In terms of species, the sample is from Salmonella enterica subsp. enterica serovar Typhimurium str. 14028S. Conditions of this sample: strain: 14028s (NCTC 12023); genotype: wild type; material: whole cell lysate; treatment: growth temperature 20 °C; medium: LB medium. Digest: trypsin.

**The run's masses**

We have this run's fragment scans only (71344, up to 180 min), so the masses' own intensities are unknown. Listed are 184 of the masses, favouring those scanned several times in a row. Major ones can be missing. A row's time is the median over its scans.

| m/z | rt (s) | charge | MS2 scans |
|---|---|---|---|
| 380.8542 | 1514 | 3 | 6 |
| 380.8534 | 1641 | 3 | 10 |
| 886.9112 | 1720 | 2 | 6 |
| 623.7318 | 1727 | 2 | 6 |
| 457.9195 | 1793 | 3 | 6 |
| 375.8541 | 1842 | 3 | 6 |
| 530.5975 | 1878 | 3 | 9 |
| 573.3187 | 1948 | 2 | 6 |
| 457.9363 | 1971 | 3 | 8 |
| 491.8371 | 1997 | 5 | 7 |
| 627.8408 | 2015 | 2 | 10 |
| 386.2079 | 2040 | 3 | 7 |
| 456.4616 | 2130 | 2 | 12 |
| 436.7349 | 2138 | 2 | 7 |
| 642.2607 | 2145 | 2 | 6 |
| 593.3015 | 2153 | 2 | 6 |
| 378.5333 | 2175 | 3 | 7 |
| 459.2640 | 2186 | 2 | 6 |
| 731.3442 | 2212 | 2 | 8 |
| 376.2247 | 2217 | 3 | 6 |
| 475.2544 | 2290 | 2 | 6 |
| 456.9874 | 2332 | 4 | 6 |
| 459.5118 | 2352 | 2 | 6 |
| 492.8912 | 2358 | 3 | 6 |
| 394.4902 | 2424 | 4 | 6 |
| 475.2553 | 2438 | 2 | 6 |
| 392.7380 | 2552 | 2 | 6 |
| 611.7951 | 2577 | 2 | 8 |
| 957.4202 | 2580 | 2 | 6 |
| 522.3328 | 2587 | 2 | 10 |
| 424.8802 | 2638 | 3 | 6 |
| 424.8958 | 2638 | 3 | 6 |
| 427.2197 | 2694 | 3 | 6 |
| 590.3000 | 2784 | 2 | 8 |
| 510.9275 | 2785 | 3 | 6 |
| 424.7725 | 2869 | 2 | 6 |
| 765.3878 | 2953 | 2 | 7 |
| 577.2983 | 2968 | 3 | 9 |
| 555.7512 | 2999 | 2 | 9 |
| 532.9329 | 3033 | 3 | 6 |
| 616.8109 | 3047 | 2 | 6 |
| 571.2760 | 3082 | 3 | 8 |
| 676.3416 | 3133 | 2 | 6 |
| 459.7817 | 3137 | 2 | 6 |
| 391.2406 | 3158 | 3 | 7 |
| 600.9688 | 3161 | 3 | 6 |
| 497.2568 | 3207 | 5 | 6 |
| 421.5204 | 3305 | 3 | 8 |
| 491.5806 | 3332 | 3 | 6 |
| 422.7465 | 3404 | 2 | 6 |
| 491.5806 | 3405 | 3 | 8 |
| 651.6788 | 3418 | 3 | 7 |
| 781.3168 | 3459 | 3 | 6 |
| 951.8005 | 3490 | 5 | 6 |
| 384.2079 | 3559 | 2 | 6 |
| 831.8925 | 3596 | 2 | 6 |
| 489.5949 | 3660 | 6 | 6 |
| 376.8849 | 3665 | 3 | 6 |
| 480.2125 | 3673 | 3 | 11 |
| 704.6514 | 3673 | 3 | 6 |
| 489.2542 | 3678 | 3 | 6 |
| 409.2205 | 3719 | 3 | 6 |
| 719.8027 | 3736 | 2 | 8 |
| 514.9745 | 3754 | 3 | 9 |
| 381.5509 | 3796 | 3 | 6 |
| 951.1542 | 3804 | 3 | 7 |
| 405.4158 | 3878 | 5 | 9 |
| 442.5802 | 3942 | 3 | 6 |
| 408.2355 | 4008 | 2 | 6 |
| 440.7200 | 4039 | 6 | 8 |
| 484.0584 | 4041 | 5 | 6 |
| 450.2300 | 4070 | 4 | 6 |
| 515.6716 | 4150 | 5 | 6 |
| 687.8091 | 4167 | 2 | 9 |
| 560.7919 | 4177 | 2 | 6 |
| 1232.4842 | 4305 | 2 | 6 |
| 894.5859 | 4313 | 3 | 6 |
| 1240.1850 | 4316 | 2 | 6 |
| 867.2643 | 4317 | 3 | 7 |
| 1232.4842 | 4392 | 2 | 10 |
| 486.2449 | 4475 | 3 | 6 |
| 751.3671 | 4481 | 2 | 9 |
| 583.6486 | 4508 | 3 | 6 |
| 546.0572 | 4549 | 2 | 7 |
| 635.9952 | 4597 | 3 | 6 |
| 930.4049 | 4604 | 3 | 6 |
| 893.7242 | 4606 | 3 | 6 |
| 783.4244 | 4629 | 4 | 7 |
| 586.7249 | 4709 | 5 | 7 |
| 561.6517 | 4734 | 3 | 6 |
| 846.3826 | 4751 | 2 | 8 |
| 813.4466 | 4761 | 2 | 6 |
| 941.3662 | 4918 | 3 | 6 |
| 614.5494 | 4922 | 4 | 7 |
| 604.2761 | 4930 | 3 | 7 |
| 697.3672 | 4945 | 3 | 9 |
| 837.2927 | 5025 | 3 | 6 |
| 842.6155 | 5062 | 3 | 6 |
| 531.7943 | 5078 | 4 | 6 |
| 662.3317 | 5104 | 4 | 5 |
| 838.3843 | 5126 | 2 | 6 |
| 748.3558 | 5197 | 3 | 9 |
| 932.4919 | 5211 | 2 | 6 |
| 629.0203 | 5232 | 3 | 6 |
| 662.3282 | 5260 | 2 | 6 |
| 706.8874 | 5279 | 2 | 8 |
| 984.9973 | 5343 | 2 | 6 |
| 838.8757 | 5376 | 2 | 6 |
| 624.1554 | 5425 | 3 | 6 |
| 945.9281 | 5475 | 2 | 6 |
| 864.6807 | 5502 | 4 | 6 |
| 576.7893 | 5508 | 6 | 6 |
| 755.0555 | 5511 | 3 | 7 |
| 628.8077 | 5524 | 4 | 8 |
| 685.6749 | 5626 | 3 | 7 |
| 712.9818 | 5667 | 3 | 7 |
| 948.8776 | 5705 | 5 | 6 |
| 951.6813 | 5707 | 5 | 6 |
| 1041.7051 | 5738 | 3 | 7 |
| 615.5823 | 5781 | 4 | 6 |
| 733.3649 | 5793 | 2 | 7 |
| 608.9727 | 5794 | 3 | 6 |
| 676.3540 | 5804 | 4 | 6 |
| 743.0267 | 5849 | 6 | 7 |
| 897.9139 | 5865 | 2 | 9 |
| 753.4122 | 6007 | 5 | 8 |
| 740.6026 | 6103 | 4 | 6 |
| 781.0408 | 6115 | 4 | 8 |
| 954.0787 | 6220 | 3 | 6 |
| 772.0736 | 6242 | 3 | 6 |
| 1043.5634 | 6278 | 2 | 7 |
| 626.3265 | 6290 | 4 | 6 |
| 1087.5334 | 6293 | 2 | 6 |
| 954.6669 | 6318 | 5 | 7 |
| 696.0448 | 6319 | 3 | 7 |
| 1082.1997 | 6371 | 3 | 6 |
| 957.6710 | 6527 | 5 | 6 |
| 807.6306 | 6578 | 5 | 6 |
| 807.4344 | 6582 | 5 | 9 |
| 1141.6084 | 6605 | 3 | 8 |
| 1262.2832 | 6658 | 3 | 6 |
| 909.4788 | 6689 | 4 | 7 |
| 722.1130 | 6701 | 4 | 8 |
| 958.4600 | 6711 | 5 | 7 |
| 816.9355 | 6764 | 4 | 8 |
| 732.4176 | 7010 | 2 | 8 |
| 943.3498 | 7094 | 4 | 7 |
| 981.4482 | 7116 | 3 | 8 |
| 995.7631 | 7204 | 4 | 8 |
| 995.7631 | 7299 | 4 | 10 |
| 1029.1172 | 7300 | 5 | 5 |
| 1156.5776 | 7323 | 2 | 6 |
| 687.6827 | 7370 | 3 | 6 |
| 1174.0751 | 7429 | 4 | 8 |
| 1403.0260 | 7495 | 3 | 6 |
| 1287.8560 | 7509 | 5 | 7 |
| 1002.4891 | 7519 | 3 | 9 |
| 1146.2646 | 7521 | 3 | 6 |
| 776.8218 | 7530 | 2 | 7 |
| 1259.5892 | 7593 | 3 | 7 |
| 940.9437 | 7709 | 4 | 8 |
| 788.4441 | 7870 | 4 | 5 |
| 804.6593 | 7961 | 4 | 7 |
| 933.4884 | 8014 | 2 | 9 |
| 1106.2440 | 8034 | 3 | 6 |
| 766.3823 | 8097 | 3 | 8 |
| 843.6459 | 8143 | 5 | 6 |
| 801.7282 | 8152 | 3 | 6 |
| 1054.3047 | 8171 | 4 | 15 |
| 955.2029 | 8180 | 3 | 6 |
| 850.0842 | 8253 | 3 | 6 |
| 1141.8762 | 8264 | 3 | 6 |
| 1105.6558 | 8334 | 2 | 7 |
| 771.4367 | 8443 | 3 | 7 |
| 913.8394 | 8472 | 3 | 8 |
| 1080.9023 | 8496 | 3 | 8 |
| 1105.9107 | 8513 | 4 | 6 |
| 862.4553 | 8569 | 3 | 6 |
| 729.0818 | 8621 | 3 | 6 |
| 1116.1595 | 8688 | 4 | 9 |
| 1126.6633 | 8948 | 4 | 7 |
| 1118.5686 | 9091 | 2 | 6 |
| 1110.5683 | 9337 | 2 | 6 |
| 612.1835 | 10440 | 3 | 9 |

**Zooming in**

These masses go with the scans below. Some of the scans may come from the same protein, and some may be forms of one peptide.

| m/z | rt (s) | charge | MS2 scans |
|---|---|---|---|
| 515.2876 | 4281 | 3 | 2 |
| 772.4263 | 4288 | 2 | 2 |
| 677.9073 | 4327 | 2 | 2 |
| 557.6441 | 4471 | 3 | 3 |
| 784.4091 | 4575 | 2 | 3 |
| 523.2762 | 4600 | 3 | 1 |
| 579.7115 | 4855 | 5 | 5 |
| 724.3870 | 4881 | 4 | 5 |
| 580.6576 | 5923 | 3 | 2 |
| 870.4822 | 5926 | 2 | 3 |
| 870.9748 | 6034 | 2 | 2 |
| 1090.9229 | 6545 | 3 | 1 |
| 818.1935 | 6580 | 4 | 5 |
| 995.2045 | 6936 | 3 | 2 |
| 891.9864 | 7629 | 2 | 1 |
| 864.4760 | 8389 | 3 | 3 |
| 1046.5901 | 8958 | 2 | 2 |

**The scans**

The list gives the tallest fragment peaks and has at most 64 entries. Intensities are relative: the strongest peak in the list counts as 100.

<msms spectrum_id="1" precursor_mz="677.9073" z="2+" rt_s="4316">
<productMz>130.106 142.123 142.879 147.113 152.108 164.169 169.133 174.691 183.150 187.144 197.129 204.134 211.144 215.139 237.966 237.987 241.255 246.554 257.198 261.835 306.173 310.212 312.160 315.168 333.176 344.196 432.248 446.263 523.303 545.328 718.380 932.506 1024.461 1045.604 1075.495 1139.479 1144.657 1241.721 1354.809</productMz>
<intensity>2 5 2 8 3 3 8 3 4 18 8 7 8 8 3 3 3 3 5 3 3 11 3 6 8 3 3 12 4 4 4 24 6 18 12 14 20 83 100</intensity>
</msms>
Rank 1: IPVITLDRQATK (almost certain)
Source protein: Ribose import binding protein RbsB (rbsB, P0A2C5)
Peak labels: 147.113 y1+ | 718.380 y6+ | 932.506 y8+ | 1045.604 y9+ | 523.303 y9++ | 1144.657 y10+ | 1241.721 y11+ | 211.144 b2+ | 310.212 b3+ | 446.263 b8-NH3++ | 545.328 b10-H2O++ | 183.150 a2+ | 1354.809 parent+ | 169.133 int(PV-CO) | 187.144 int(IT-CO) | 197.129 int(PV) | 215.139 int(IT)

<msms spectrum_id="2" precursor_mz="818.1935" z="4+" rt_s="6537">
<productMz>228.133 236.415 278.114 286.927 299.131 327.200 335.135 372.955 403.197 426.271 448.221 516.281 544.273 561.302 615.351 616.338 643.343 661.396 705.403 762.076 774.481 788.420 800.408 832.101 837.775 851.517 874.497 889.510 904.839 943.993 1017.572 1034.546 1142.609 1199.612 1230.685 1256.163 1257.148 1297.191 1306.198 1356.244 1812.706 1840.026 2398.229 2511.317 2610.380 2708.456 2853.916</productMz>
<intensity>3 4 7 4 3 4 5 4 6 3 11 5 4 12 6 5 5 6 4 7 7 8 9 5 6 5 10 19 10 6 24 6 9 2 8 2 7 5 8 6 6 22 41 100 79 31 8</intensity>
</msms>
Rank 1: LGYNLVVLDSQNNPAKELANVQDLTVRGTK (highly likely)
Source protein: Ribose import binding protein RbsB (rbsB, P0A2C5)
Peak labels: 661.396 y6+ | 774.481 y7+ | 889.510 y8+ | 1017.572 y9+ | 1230.685 y11+ | 1840.026 y17+ | 1034.546 y19++ | 2398.229 y22+ | 1199.612 y22++ | 2511.317 y23+ | 1256.163 y23++ | 837.775 y23+++ | 2610.380 y24+ | 448.221 b4+ | 561.302 b5+ | 1297.191 y24-NH3++ | 544.273 b5-NH3+ | 643.343 b6-NH3+ | 228.133 int(NL) | 278.114 int(YN) | 327.200 int(NLV) | 335.135 int(GYN) | 426.271 int(NLVV)

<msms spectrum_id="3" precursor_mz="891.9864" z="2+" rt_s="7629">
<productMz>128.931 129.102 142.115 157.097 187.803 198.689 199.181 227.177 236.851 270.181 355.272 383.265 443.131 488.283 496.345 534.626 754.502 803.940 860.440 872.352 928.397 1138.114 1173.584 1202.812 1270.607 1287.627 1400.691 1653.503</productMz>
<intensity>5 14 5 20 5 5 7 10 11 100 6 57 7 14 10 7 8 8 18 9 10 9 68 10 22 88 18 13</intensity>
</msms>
Rank 1: [Carbamyl]-ILLINPTDSDAVGNAVK (about even)
Source protein: Ribose import binding protein RbsB (rbsB, P0A2C5), if the peptide is right
Peak labels: 488.283 y5+ | 860.440 y9+ | 1173.584 y12+ | 1287.627 y13+ | 1400.691 y14+ | 157.097 b1+ | 270.181 b2+ | 383.265 b3+ | 496.345 b4+ | 1270.607 y13-NH3+ | 129.102 a1+ | 355.272 a3+ | 199.181 int(LL-CO) | 227.177 int(LL)

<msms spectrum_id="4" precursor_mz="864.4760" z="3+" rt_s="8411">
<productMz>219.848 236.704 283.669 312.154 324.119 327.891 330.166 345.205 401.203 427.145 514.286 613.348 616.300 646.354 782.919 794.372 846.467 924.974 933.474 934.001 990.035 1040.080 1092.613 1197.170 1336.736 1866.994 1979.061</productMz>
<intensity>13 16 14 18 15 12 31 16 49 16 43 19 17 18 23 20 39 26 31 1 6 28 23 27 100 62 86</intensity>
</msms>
Rank 1: DTIALVISTLNNPFFVSLKDGAQK (highly likely)
Source protein: Ribose import binding protein RbsB (rbsB, P0A2C5)
Peak labels: 646.354 y6+ | 846.467 y8+ | 1092.613 y10+ | 1336.736 y12+ | 782.919 y14++ | 933.474 y17++ | 1979.061 y18+ | 990.035 y18++ | 330.166 b3+ | 401.203 b4+ | 514.286 b5+ | 613.348 b6+ | 924.974 y17-NH3++ | 312.154 b3-H2O+

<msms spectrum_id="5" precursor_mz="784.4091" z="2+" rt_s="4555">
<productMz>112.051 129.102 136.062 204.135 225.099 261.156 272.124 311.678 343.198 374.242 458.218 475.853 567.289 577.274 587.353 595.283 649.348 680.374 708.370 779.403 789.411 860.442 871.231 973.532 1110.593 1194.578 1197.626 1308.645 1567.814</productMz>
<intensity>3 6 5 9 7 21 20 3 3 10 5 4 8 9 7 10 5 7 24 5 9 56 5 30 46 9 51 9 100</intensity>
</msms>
Rank 1: GDVVSHIASDNVLGGK (almost certain)
Source protein: Ribose import binding protein RbsB (rbsB, P0A2C5)
Peak labels: 204.135 y2+ | 261.156 y3+ | 374.242 y4+ | 587.353 y6+ | 789.411 y8+ | 860.442 y9+ | 973.532 y10+ | 1110.593 y11+ | 1197.626 y12+ | 272.124 b3+ | 595.283 b6+ | 708.370 b7+ | 779.403 b8+ | 1194.578 b12+ | 129.102 y1-H2O+ | 577.274 b6-H2O+ | 567.289 a6+ | 680.374 a7+ | 1567.814 parent+ | 225.099 int(SH)

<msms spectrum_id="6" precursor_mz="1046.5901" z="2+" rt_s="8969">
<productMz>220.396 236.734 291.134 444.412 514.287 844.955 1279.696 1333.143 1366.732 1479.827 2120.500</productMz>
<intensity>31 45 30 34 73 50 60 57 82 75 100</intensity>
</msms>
Rank 1: DTIALVISTLNNPFFVSLK (about even)
Source protein: Ribose import binding protein RbsB (rbsB, P0A2C5), if the peptide is right
Peak labels: 1279.696 y11+ | 1366.732 y12+ | 1479.827 y13+ | 514.287 b5+

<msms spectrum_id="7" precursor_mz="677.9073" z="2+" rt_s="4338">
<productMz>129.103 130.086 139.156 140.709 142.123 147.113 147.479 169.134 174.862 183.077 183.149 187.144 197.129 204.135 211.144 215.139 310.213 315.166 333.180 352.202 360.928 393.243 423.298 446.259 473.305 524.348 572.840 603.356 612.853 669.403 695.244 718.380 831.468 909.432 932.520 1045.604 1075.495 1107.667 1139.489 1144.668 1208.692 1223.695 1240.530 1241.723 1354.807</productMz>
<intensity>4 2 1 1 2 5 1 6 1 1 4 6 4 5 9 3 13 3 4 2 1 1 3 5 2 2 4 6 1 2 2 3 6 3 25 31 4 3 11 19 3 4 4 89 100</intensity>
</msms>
Same precursor as scan 1 and at about the same time. Recurring here: that scan's b2+, b3+, y1+, y6+, y8+, y9+, y10+ and y11+.
Rank 1: IPVITLDRQATK (almost certain)
Source protein: Ribose import binding protein RbsB (rbsB, P0A2C5)
Peak labels: 147.113 y1+ | 603.356 y5+ | 718.380 y6+ | 831.468 y7+ | 932.520 y8+ | 1045.604 y9+ | 1144.668 y10+ | 572.840 y10++ | 1241.723 y11+ | 211.144 b2+ | 310.213 b3+ | 423.298 b4+ | 524.348 b5+ | 1107.667 b10+ | 1208.692 b11+ | 129.103 y1-H2O+ | 130.086 y1-NH3+ | 612.853 y11-NH3++ | 183.149 a2+ | 669.403 parent-NH3++ | 1354.807 parent+ | 169.134 int(PV-CO) | 187.144 int(IT-CO) | 197.129 int(PV) | 215.139 int(IT)

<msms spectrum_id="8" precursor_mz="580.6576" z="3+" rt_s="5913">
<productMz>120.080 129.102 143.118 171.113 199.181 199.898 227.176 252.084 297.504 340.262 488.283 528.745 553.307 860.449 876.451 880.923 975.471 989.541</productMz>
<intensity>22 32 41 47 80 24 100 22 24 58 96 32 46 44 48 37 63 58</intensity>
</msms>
Rank 1: ILLINPTDSDAVGNAVK (highly likely)
Source protein: Ribose import binding protein RbsB (rbsB, P0A2C5)
Peak labels: 488.283 y5+ | 860.449 y9+ | 975.471 y10+ | 227.176 b2+ | 340.262 b3+ | 129.102 y1-H2O+ | 199.181 a2+ | 143.118 int(AV-CO) | 171.113 int(AV)

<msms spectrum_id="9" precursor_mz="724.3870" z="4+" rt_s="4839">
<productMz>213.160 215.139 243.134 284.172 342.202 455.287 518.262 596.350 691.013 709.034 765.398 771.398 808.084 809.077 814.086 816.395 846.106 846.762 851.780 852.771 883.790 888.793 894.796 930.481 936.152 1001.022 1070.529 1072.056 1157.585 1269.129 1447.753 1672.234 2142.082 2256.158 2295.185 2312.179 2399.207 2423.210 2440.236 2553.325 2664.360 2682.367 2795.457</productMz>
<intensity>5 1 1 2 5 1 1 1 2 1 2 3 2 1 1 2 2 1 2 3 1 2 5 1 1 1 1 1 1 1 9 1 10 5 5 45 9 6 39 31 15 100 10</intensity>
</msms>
Rank 1: VIELQGIAGTSAARERGEGFQQAVAAHK (highly likely)
Source protein: Ribose import binding protein RbsB (rbsB, P0A2C5)
Peak labels: 284.172 y2+ | 596.350 y6+ | 691.013 y20+++ | 2142.082 y21+ | 2312.179 y23+ | 771.398 y23+++ | 2440.236 y24+ | 814.086 y24+++ | 2553.325 y25+ | 851.780 y25+++ | 2682.367 y26+ | 894.796 y26+++ | 2795.457 y27+ | 213.160 b2+ | 342.202 b3+ | 455.287 b4+ | 2423.210 y24-NH3+ | 2664.360 y26-H2O+ | 215.139 int(IE-CO) | 243.134 int(IE)

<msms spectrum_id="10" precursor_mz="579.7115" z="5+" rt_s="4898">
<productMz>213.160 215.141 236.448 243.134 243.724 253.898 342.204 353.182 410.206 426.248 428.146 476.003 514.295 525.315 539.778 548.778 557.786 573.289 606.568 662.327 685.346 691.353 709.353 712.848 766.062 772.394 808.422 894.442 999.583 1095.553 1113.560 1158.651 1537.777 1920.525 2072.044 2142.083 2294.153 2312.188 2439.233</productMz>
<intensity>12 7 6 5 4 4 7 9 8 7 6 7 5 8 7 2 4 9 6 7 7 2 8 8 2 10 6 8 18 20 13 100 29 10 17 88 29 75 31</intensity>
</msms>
Same neutral mass as scan 9, at another charge. Shared peaks include that scan's b2+, b3+, y21+ and y23+.
Rank 1: VIELQGIAGTSAARERGEGFQQAVAAHK (about even)
Source protein: Ribose import binding protein RbsB (rbsB, P0A2C5), if the peptide is right
Peak labels: 426.248 y4+ | 525.315 y5+ | 2142.083 y21+ | 2312.188 y23+ | 213.160 b2+ | 342.204 b3+ | 691.353 y13-NH3++

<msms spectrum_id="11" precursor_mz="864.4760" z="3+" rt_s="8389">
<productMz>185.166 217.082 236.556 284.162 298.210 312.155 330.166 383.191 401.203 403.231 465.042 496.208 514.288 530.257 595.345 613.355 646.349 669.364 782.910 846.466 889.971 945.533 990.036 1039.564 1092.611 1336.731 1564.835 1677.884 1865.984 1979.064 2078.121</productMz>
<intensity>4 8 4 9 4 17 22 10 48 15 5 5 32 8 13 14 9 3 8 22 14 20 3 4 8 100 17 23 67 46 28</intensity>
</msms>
Same precursor as scan 4 and at about the same time. Shared peaks include that scan's b6+, y6+, y8+, y10+, y12+, y14++, y18+ and y18++.
Rank 1: DTIALVISTLNNPFFVSLKDGAQK (almost certain)
Source protein: Ribose import binding protein RbsB (rbsB, P0A2C5)
Peak labels: 403.231 y4+ | 646.349 y6+ | 846.466 y8+ | 945.533 y9+ | 1092.611 y10+ | 1336.731 y12+ | 1564.835 y14+ | 782.910 y14++ | 1677.884 y15+ | 889.971 y16++ | 1865.984 y17+ | 1979.064 y18+ | 990.036 y18++ | 2078.121 y19+ | 1039.564 y19++ | 217.082 b2+ | 330.166 b3+ | 401.203 b4+ | 514.288 b5+ | 613.355 b6+ | 312.155 b3-H2O+ | 383.191 b4-H2O+ | 595.345 b6-H2O+

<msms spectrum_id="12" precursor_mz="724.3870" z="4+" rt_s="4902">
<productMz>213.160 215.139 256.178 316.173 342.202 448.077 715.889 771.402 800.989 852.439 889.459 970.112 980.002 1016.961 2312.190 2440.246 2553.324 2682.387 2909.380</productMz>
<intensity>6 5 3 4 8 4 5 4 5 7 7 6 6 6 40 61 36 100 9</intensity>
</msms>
Same precursor as scan 9. Recurring here: scan 9's b2+, b3+, y23+, y23+++, y24+, y25+ and y26+.
Rank 1: VIELQGIAGTSAARERGEGFQQAVAAHK (about even)
Source protein: Ribose import binding protein RbsB (rbsB, P0A2C5), if the peptide is right
Peak labels: 2312.190 y23+ | 771.402 y23+++ | 2440.246 y24+ | 2553.324 y25+ | 2682.387 y26+ | 213.160 b2+ | 342.202 b3+

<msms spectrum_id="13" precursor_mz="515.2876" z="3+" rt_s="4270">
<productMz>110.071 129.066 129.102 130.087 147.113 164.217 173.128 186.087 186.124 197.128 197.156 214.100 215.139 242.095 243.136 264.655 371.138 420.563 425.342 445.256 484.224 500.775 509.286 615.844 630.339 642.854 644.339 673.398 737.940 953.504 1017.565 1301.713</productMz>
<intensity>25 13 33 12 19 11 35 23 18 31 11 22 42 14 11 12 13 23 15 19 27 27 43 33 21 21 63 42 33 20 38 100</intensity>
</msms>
Rank 1: ELANVQDLTVRGTK (highly likely)
Source protein: Ribose import binding protein RbsB (rbsB, P0A2C5)
Peak labels: 147.113 y1+ | 445.256 y8++ | 1017.565 y9+ | 509.286 y9++ | 615.844 y11++ | 1301.713 y12+ | 243.136 b2+ | 129.102 y1-H2O+ | 130.087 y1-NH3+ | 500.775 y9-NH3++ | 215.139 a2+ | 186.087 int(AN)

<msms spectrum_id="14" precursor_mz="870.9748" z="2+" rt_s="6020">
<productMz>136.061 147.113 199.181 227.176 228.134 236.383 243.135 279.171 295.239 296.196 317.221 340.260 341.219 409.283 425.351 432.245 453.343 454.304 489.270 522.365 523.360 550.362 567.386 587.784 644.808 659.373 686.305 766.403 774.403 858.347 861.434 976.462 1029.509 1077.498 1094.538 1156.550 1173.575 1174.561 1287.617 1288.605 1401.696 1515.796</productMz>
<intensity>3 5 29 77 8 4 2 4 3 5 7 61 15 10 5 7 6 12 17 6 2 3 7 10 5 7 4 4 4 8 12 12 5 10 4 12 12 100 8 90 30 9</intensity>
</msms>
Compared with scan 8, the neutral mass is about 0.98 Da heavier. Recurring here: scan 8's b2+ and b3+. Moved by the same mass: scan 8's y5+ to 489.270, y9+ to 861.434, y10+ to 976.462.
Rank 1: ILLINPTDSDAVGN[Deamidated]AVK (almost certain)
Source protein: Ribose import binding protein RbsB (rbsB, P0A2C5)
Peak labels: 147.113 y1+ | 317.221 y3+ | 432.245 y4+ | 489.270 y5+ | 659.373 y7+ | 774.403 y8+ | 861.434 y9+ | 976.462 y10+ | 1077.498 y11+ | 1174.561 y12+ | 587.784 y12++ | 1288.605 y13+ | 644.808 y13++ | 1401.696 y14+ | 227.176 b2+ | 340.260 b3+ | 453.343 b4+ | 567.386 b5+ | 1156.550 y12-H2O+ | 550.362 b5-NH3+ | 199.181 a2+ | 425.351 a4+ | 228.134 int(IN) | 341.219 int(LIN) | 454.304 int(LLIN)

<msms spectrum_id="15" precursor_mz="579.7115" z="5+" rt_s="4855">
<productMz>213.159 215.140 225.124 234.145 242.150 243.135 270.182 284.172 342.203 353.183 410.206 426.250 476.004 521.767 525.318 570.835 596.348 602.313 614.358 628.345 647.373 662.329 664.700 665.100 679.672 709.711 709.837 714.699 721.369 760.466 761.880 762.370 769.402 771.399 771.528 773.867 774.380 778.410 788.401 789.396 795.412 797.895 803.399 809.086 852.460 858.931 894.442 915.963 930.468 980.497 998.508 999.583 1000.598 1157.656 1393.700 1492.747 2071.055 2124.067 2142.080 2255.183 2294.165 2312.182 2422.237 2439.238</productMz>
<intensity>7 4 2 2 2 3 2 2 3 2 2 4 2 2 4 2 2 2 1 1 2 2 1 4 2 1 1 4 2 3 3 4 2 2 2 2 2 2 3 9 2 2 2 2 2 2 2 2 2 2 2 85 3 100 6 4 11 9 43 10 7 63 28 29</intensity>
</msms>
The same neutral mass as scan 9, at another charge and at about the same time. The peaks in common include that scan's b2+, b3+, y2+, y6+, y21+, y23+ and y23+++.
Rank 1: VIELQGIAGTSAARERGEGFQQAVAAHK (highly likely)
Source protein: Ribose import binding protein RbsB (rbsB, P0A2C5)
Peak labels: 284.172 y2+ | 426.250 y4+ | 525.318 y5+ | 596.348 y6+ | 852.460 y8+ | 2071.055 y20+ | 2142.080 y21+ | 714.699 y21+++ | 2255.183 y22+ | 2312.182 y23+ | 771.399 y23+++ | 213.159 b2+ | 342.203 b3+ | 998.508 y19-H2O++ | 2124.067 y21-H2O+ | 2294.165 y23-H2O+ | 2422.237 y24-H2O+ | 242.150 int(GIA)

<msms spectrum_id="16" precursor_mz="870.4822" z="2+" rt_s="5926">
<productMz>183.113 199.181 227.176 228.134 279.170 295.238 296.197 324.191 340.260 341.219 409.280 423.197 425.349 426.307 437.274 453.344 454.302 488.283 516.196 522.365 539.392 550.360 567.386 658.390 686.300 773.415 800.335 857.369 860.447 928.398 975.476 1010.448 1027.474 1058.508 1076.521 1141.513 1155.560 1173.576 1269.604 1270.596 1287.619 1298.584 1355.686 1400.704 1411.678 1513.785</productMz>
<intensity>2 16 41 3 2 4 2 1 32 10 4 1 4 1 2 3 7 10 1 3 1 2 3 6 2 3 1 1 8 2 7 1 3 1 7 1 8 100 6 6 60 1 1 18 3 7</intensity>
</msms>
The same neutral mass as scan 8, at another charge and at about the same time. The peaks in common include that scan's b2+, b3+, y5+, y9+ and y10+.
Rank 1: ILLINPTDSDAVGNAVK (almost certain)
Source protein: Ribose import binding protein RbsB (rbsB, P0A2C5)
Peak labels: 488.283 y5+ | 658.390 y7+ | 773.415 y8+ | 860.447 y9+ | 975.476 y10+ | 1076.521 y11+ | 1173.576 y12+ | 1287.619 y13+ | 1400.704 y14+ | 1513.785 y15+ | 227.176 b2+ | 340.260 b3+ | 453.344 b4+ | 567.386 b5+ | 1058.508 y11-H2O+ | 1155.560 y12-H2O+ | 1269.604 y13-H2O+ | 1270.596 y13-NH3+ | 550.360 b5-NH3+ | 199.181 a2+ | 425.349 a4+ | 539.392 a5+ | 228.134 int(IN) | 341.219 int(LIN) | 454.302 int(LLIN) | 516.196 int(PTDSD)

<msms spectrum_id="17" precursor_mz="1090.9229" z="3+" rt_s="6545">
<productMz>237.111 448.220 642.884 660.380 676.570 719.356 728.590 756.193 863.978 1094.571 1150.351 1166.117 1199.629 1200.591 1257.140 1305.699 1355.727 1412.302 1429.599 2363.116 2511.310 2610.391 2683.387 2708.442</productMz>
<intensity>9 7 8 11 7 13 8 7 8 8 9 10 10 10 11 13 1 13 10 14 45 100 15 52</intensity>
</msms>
Rank 1: LGYNLVVLDSQNNPAKELANVQDLTVRGTK via the M+1 peak (about even)
Source protein: Ribose import binding protein RbsB (rbsB, P0A2C5), if the peptide is right
Peak labels: 1199.629 y22++ | 2511.310 y23+ | 2610.391 y24+ | 1305.699 y24++ | 448.220 b4+ | 660.380 b6+ | 1355.727 b25++

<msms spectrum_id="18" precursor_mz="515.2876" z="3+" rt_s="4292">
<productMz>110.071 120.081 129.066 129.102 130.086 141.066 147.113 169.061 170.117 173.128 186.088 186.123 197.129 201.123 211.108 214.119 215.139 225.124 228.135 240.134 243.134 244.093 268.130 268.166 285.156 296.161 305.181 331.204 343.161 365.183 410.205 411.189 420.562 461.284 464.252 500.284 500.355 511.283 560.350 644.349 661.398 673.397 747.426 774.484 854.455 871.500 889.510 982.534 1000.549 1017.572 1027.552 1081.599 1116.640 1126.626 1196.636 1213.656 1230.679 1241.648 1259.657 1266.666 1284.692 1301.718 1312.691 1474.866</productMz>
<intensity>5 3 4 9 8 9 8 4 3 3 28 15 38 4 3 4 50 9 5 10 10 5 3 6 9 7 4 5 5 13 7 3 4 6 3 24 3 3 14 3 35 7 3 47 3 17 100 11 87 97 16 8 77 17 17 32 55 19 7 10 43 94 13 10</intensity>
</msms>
The same precursor as scan 13 and at about the same time. Shared peaks include that scan's b2+, y1+, y9+ and y12+.
Rank 1: ELANVQDLTVRGTK (almost certain)
Source protein: Ribose import binding protein RbsB (rbsB, P0A2C5)
Peak labels: 147.113 y1+ | 305.181 y3+ | 461.284 y4+ | 560.350 y5+ | 661.398 y6+ | 331.204 y6++ | 774.484 y7+ | 889.510 y8+ | 1017.572 y9+ | 1116.640 y10+ | 1230.679 y11+ | 1301.718 y12+ | 243.134 b2+ | 129.102 y1-H2O+ | 130.086 y1-NH3+ | 871.500 y8-H2O+ | 1000.549 y9-NH3+ | 500.284 y9-H2O++ | 1213.656 y11-NH3+ | 1284.692 y12-NH3+ | 225.124 b2-H2O+ | 296.161 b3-H2O+ | 410.205 b4-H2O+ | 411.189 b4-NH3+ | 215.139 a2+ | 173.128 int(TV-CO) | 186.088 int(AN) | 186.123 int(NV-CO) | 201.123 int(TV) | 214.119 int(NV) | 228.135 int(VQ) | 244.093 int(QD) | 285.156 int(ANV) | 343.161 int(VQD)

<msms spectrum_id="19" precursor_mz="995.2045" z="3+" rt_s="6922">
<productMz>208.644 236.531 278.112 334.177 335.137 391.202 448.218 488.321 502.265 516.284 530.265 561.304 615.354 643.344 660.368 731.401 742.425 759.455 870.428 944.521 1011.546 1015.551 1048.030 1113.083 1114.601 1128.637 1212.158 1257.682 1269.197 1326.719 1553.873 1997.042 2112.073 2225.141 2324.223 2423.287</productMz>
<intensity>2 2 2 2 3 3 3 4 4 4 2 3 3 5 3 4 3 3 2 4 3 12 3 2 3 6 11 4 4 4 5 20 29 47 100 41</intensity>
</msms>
Compared with scan 2, this peptide measures about 286.15 Da lighter. Shared peaks include that scan's b4+ and b5+. Shifted by that mass: that scan's y7+ to 488.321 (y4+ here), y11+ to 944.521 (y8+ here), y17+ to 1553.873 (y14+ here), y22+ to 2112.073 (y19+ here), y23+ to 2225.141 (y20+ here).
Rank 1: LGYNLVVLDSQNNPAKELANVQDLTVR (almost certain)
Source protein: Ribose import binding protein RbsB (rbsB, P0A2C5)
Peak labels: 488.321 y4+ | 731.401 y6+ | 944.521 y8+ | 1015.551 y9+ | 1128.637 y10+ | 1257.682 y11+ | 1553.873 y14+ | 1997.042 y18+ | 2112.073 y19+ | 2225.141 y20+ | 1113.083 y20++ | 2324.223 y21+ | 2423.287 y22+ | 1212.158 y22++ | 334.177 b3+ | 448.218 b4+ | 561.304 b5+ | 660.368 b6+ | 759.455 b7+ | 1048.030 y19-NH3++ | 643.344 b6-NH3+ | 742.425 b7-NH3+ | 1011.546 b19-H2O++ | 278.112 int(YN) | 335.137 int(GYN)

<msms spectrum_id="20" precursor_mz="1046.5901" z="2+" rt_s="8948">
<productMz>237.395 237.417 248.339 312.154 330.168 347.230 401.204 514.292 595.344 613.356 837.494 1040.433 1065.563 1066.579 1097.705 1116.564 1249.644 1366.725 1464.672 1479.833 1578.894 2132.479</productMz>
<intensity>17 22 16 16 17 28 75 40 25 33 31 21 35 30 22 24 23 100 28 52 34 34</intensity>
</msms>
Against scan 4, the neutral mass is about 499.24 Da lighter. Shared peaks include that scan's b3+, b4+, b5+ and b6+. Moved by the same mass: that scan's y8+ to 347.230 (y3+ here), y12+ to 837.494 (y7+ here), y18+ to 1479.833 (y13+ here).
Rank 1: DTIALVISTLNNPFFVSLK (highly likely)
Source protein: Ribose import binding protein RbsB (rbsB, P0A2C5)
Peak labels: 347.230 y3+ | 837.494 y7+ | 1065.563 y9+ | 1366.725 y12+ | 1479.833 y13+ | 1578.894 y14+ | 330.168 b3+ | 401.204 b4+ | 514.292 b5+ | 613.356 b6+ | 312.154 b3-H2O+ | 595.344 b6-H2O+

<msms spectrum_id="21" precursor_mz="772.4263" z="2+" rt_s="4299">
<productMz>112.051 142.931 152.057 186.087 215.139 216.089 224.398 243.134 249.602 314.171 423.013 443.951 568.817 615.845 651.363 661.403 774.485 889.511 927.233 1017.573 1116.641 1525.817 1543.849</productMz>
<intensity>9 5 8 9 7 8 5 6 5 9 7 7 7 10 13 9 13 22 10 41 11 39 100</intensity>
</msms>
Same neutral mass as scan 13, at another charge and at about the same time. Recurring here: scan 13's b2+, y9+ and y11++.
Rank 1: ELANVQDLTVRGTK (almost certain)
Source protein: Ribose import binding protein RbsB (rbsB, P0A2C5)
Peak labels: 661.403 y6+ | 774.485 y7+ | 889.511 y8+ | 1017.573 y9+ | 1116.641 y10+ | 615.845 y11++ | 651.363 y12++ | 243.134 b2+ | 314.171 b3+ | 215.139 a2+ | 1543.849 parent+

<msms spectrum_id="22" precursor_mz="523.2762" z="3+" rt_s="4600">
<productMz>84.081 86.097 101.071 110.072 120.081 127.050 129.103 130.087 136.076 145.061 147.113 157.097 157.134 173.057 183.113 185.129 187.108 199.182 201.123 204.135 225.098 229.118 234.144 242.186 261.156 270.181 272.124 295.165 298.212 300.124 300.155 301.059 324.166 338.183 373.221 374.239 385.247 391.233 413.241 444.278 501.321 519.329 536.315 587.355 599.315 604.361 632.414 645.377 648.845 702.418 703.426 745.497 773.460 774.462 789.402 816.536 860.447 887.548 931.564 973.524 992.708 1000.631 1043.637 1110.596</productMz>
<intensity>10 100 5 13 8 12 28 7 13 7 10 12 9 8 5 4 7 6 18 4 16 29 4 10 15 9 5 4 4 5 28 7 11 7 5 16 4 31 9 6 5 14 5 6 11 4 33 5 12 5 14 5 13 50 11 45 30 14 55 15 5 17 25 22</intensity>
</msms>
The same neutral mass as scan 5, at another charge. Recurring here: scan 5's y2+, y3+, y4+, y6+, y8+, y9+, y10+ and y11+.
Rank 1: GDVVSHIASDNVLGGK (almost certain)
Source protein: Ribose import binding protein RbsB (rbsB, P0A2C5)
Peak labels: 147.113 y1+ | 204.135 y2+ | 261.156 y3+ | 374.239 y4+ | 587.355 y6+ | 789.402 y8+ | 860.447 y9+ | 973.524 y10+ | 1110.596 y11+ | 599.315 y12++ | 648.845 y13++ | 173.057 b2+ | 272.124 b3+ | 129.103 y1-H2O+ | 130.087 y1-NH3+ | 187.108 y2-NH3+ | 145.061 a2+ | 270.181 int(VLG) | 324.166 int(VSH) | 338.183 int(SHI) | 84.081 immonium K-NH3 | 86.097 immonium L/I | 110.072 immonium H
Apparently also in the isolation window: IDAIIKPFK, 2+, precursor 522.83. Ions: 229.118 b2+ | 300.155 b3+ | 391.233 y3+ | 413.241 b4+ | 519.329 y4+ | 632.414 y5+ | 745.497 y6+ | 816.536 y7+ | 931.564 y8+

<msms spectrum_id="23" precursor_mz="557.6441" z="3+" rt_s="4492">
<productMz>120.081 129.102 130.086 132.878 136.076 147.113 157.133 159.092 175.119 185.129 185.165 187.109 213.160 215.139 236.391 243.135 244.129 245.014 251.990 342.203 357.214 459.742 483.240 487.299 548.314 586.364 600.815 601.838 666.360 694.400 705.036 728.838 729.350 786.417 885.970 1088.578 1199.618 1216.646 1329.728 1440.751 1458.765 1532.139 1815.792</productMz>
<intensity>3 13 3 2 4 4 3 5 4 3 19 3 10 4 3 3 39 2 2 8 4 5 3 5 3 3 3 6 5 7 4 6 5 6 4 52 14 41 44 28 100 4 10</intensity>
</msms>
Compared with scan 9, this peptide measures about 1223.61 Da lighter. Shared peaks include scan 9's b2+ and b3+. Moved by the same mass: scan 9's y23+ to 1088.578 (y11+ here), y24+ to 1216.646 (y12+ here), y25+ to 1329.728 (y13+ here), y26+ to 1458.765 (y14+ here).
Rank 1: VIELQGIAGTSAARER (highly likely)
Source protein: Ribose import binding protein RbsB (rbsB, P0A2C5)
Peak labels: 175.119 y1+ | 459.742 y9++ | 1088.578 y11+ | 1216.646 y12+ | 1329.728 y13+ | 1458.765 y14+ | 213.160 b2+ | 342.203 b3+ | 1199.618 y12-NH3+ | 1440.751 y14-H2O+ | 185.165 a2+ | 157.133 int(IA-CO) | 185.129 int(IA) | 215.139 int(IE-CO) | 243.135 int(IE)

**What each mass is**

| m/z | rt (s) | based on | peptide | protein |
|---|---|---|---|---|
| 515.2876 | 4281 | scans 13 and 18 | ELANVQDLTVRGTK | rbsB |
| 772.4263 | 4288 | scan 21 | ELANVQDLTVRGTK | rbsB |
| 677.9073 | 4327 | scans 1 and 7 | IPVITLDRQATK | rbsB |
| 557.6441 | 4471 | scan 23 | VIELQGIAGTSAARER | rbsB |
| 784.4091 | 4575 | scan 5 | GDVVSHIASDNVLGGK | rbsB |
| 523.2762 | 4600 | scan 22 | GDVVSHIASDNVLGGK | rbsB |
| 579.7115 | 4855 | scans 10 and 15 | VIELQGIAGTSAARERGEGFQQAVAAHK | rbsB |
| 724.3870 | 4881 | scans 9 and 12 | VIELQGIAGTSAARERGEGFQQAVAAHK | rbsB |
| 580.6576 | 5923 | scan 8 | ILLINPTDSDAVGNAVK | rbsB |
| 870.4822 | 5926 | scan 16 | ILLINPTDSDAVGNAVK | rbsB |
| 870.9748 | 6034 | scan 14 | ILLINPTDSDAVGN[Deamidated]AVK | rbsB |
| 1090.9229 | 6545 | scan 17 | LGYNLVVLDSQNNPAKELANVQDLTVRGTK via the M+1 peak (uncertain) | rbsB, if the peptide is right |
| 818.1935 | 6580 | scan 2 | LGYNLVVLDSQNNPAKELANVQDLTVRGTK | rbsB |
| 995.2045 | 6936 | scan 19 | LGYNLVVLDSQNNPAKELANVQDLTVR | rbsB |
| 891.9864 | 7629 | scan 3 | [Carbamyl]-ILLINPTDSDAVGNAVK (only a guess) | rbsB, if the peptide is right |
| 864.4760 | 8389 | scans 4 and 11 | DTIALVISTLNNPFFVSLKDGAQK | rbsB |
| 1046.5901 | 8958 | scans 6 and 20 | DTIALVISTLNNPFFVSLK | rbsB |

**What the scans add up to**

- Scans 1, 2, 4, 5, 7, 8, 9, 11, 13, 14, 15, 16, 18, 19, 20, 21, 22 and 23: 10 peptides of Ribose import binding protein RbsB (rbsB, P0A2C5). These scans cover residues 27-50, 55-101, 108-135 and 151-178 of its 296 residues. Scans 3, 6, 10, 12 and 17 may belong here too.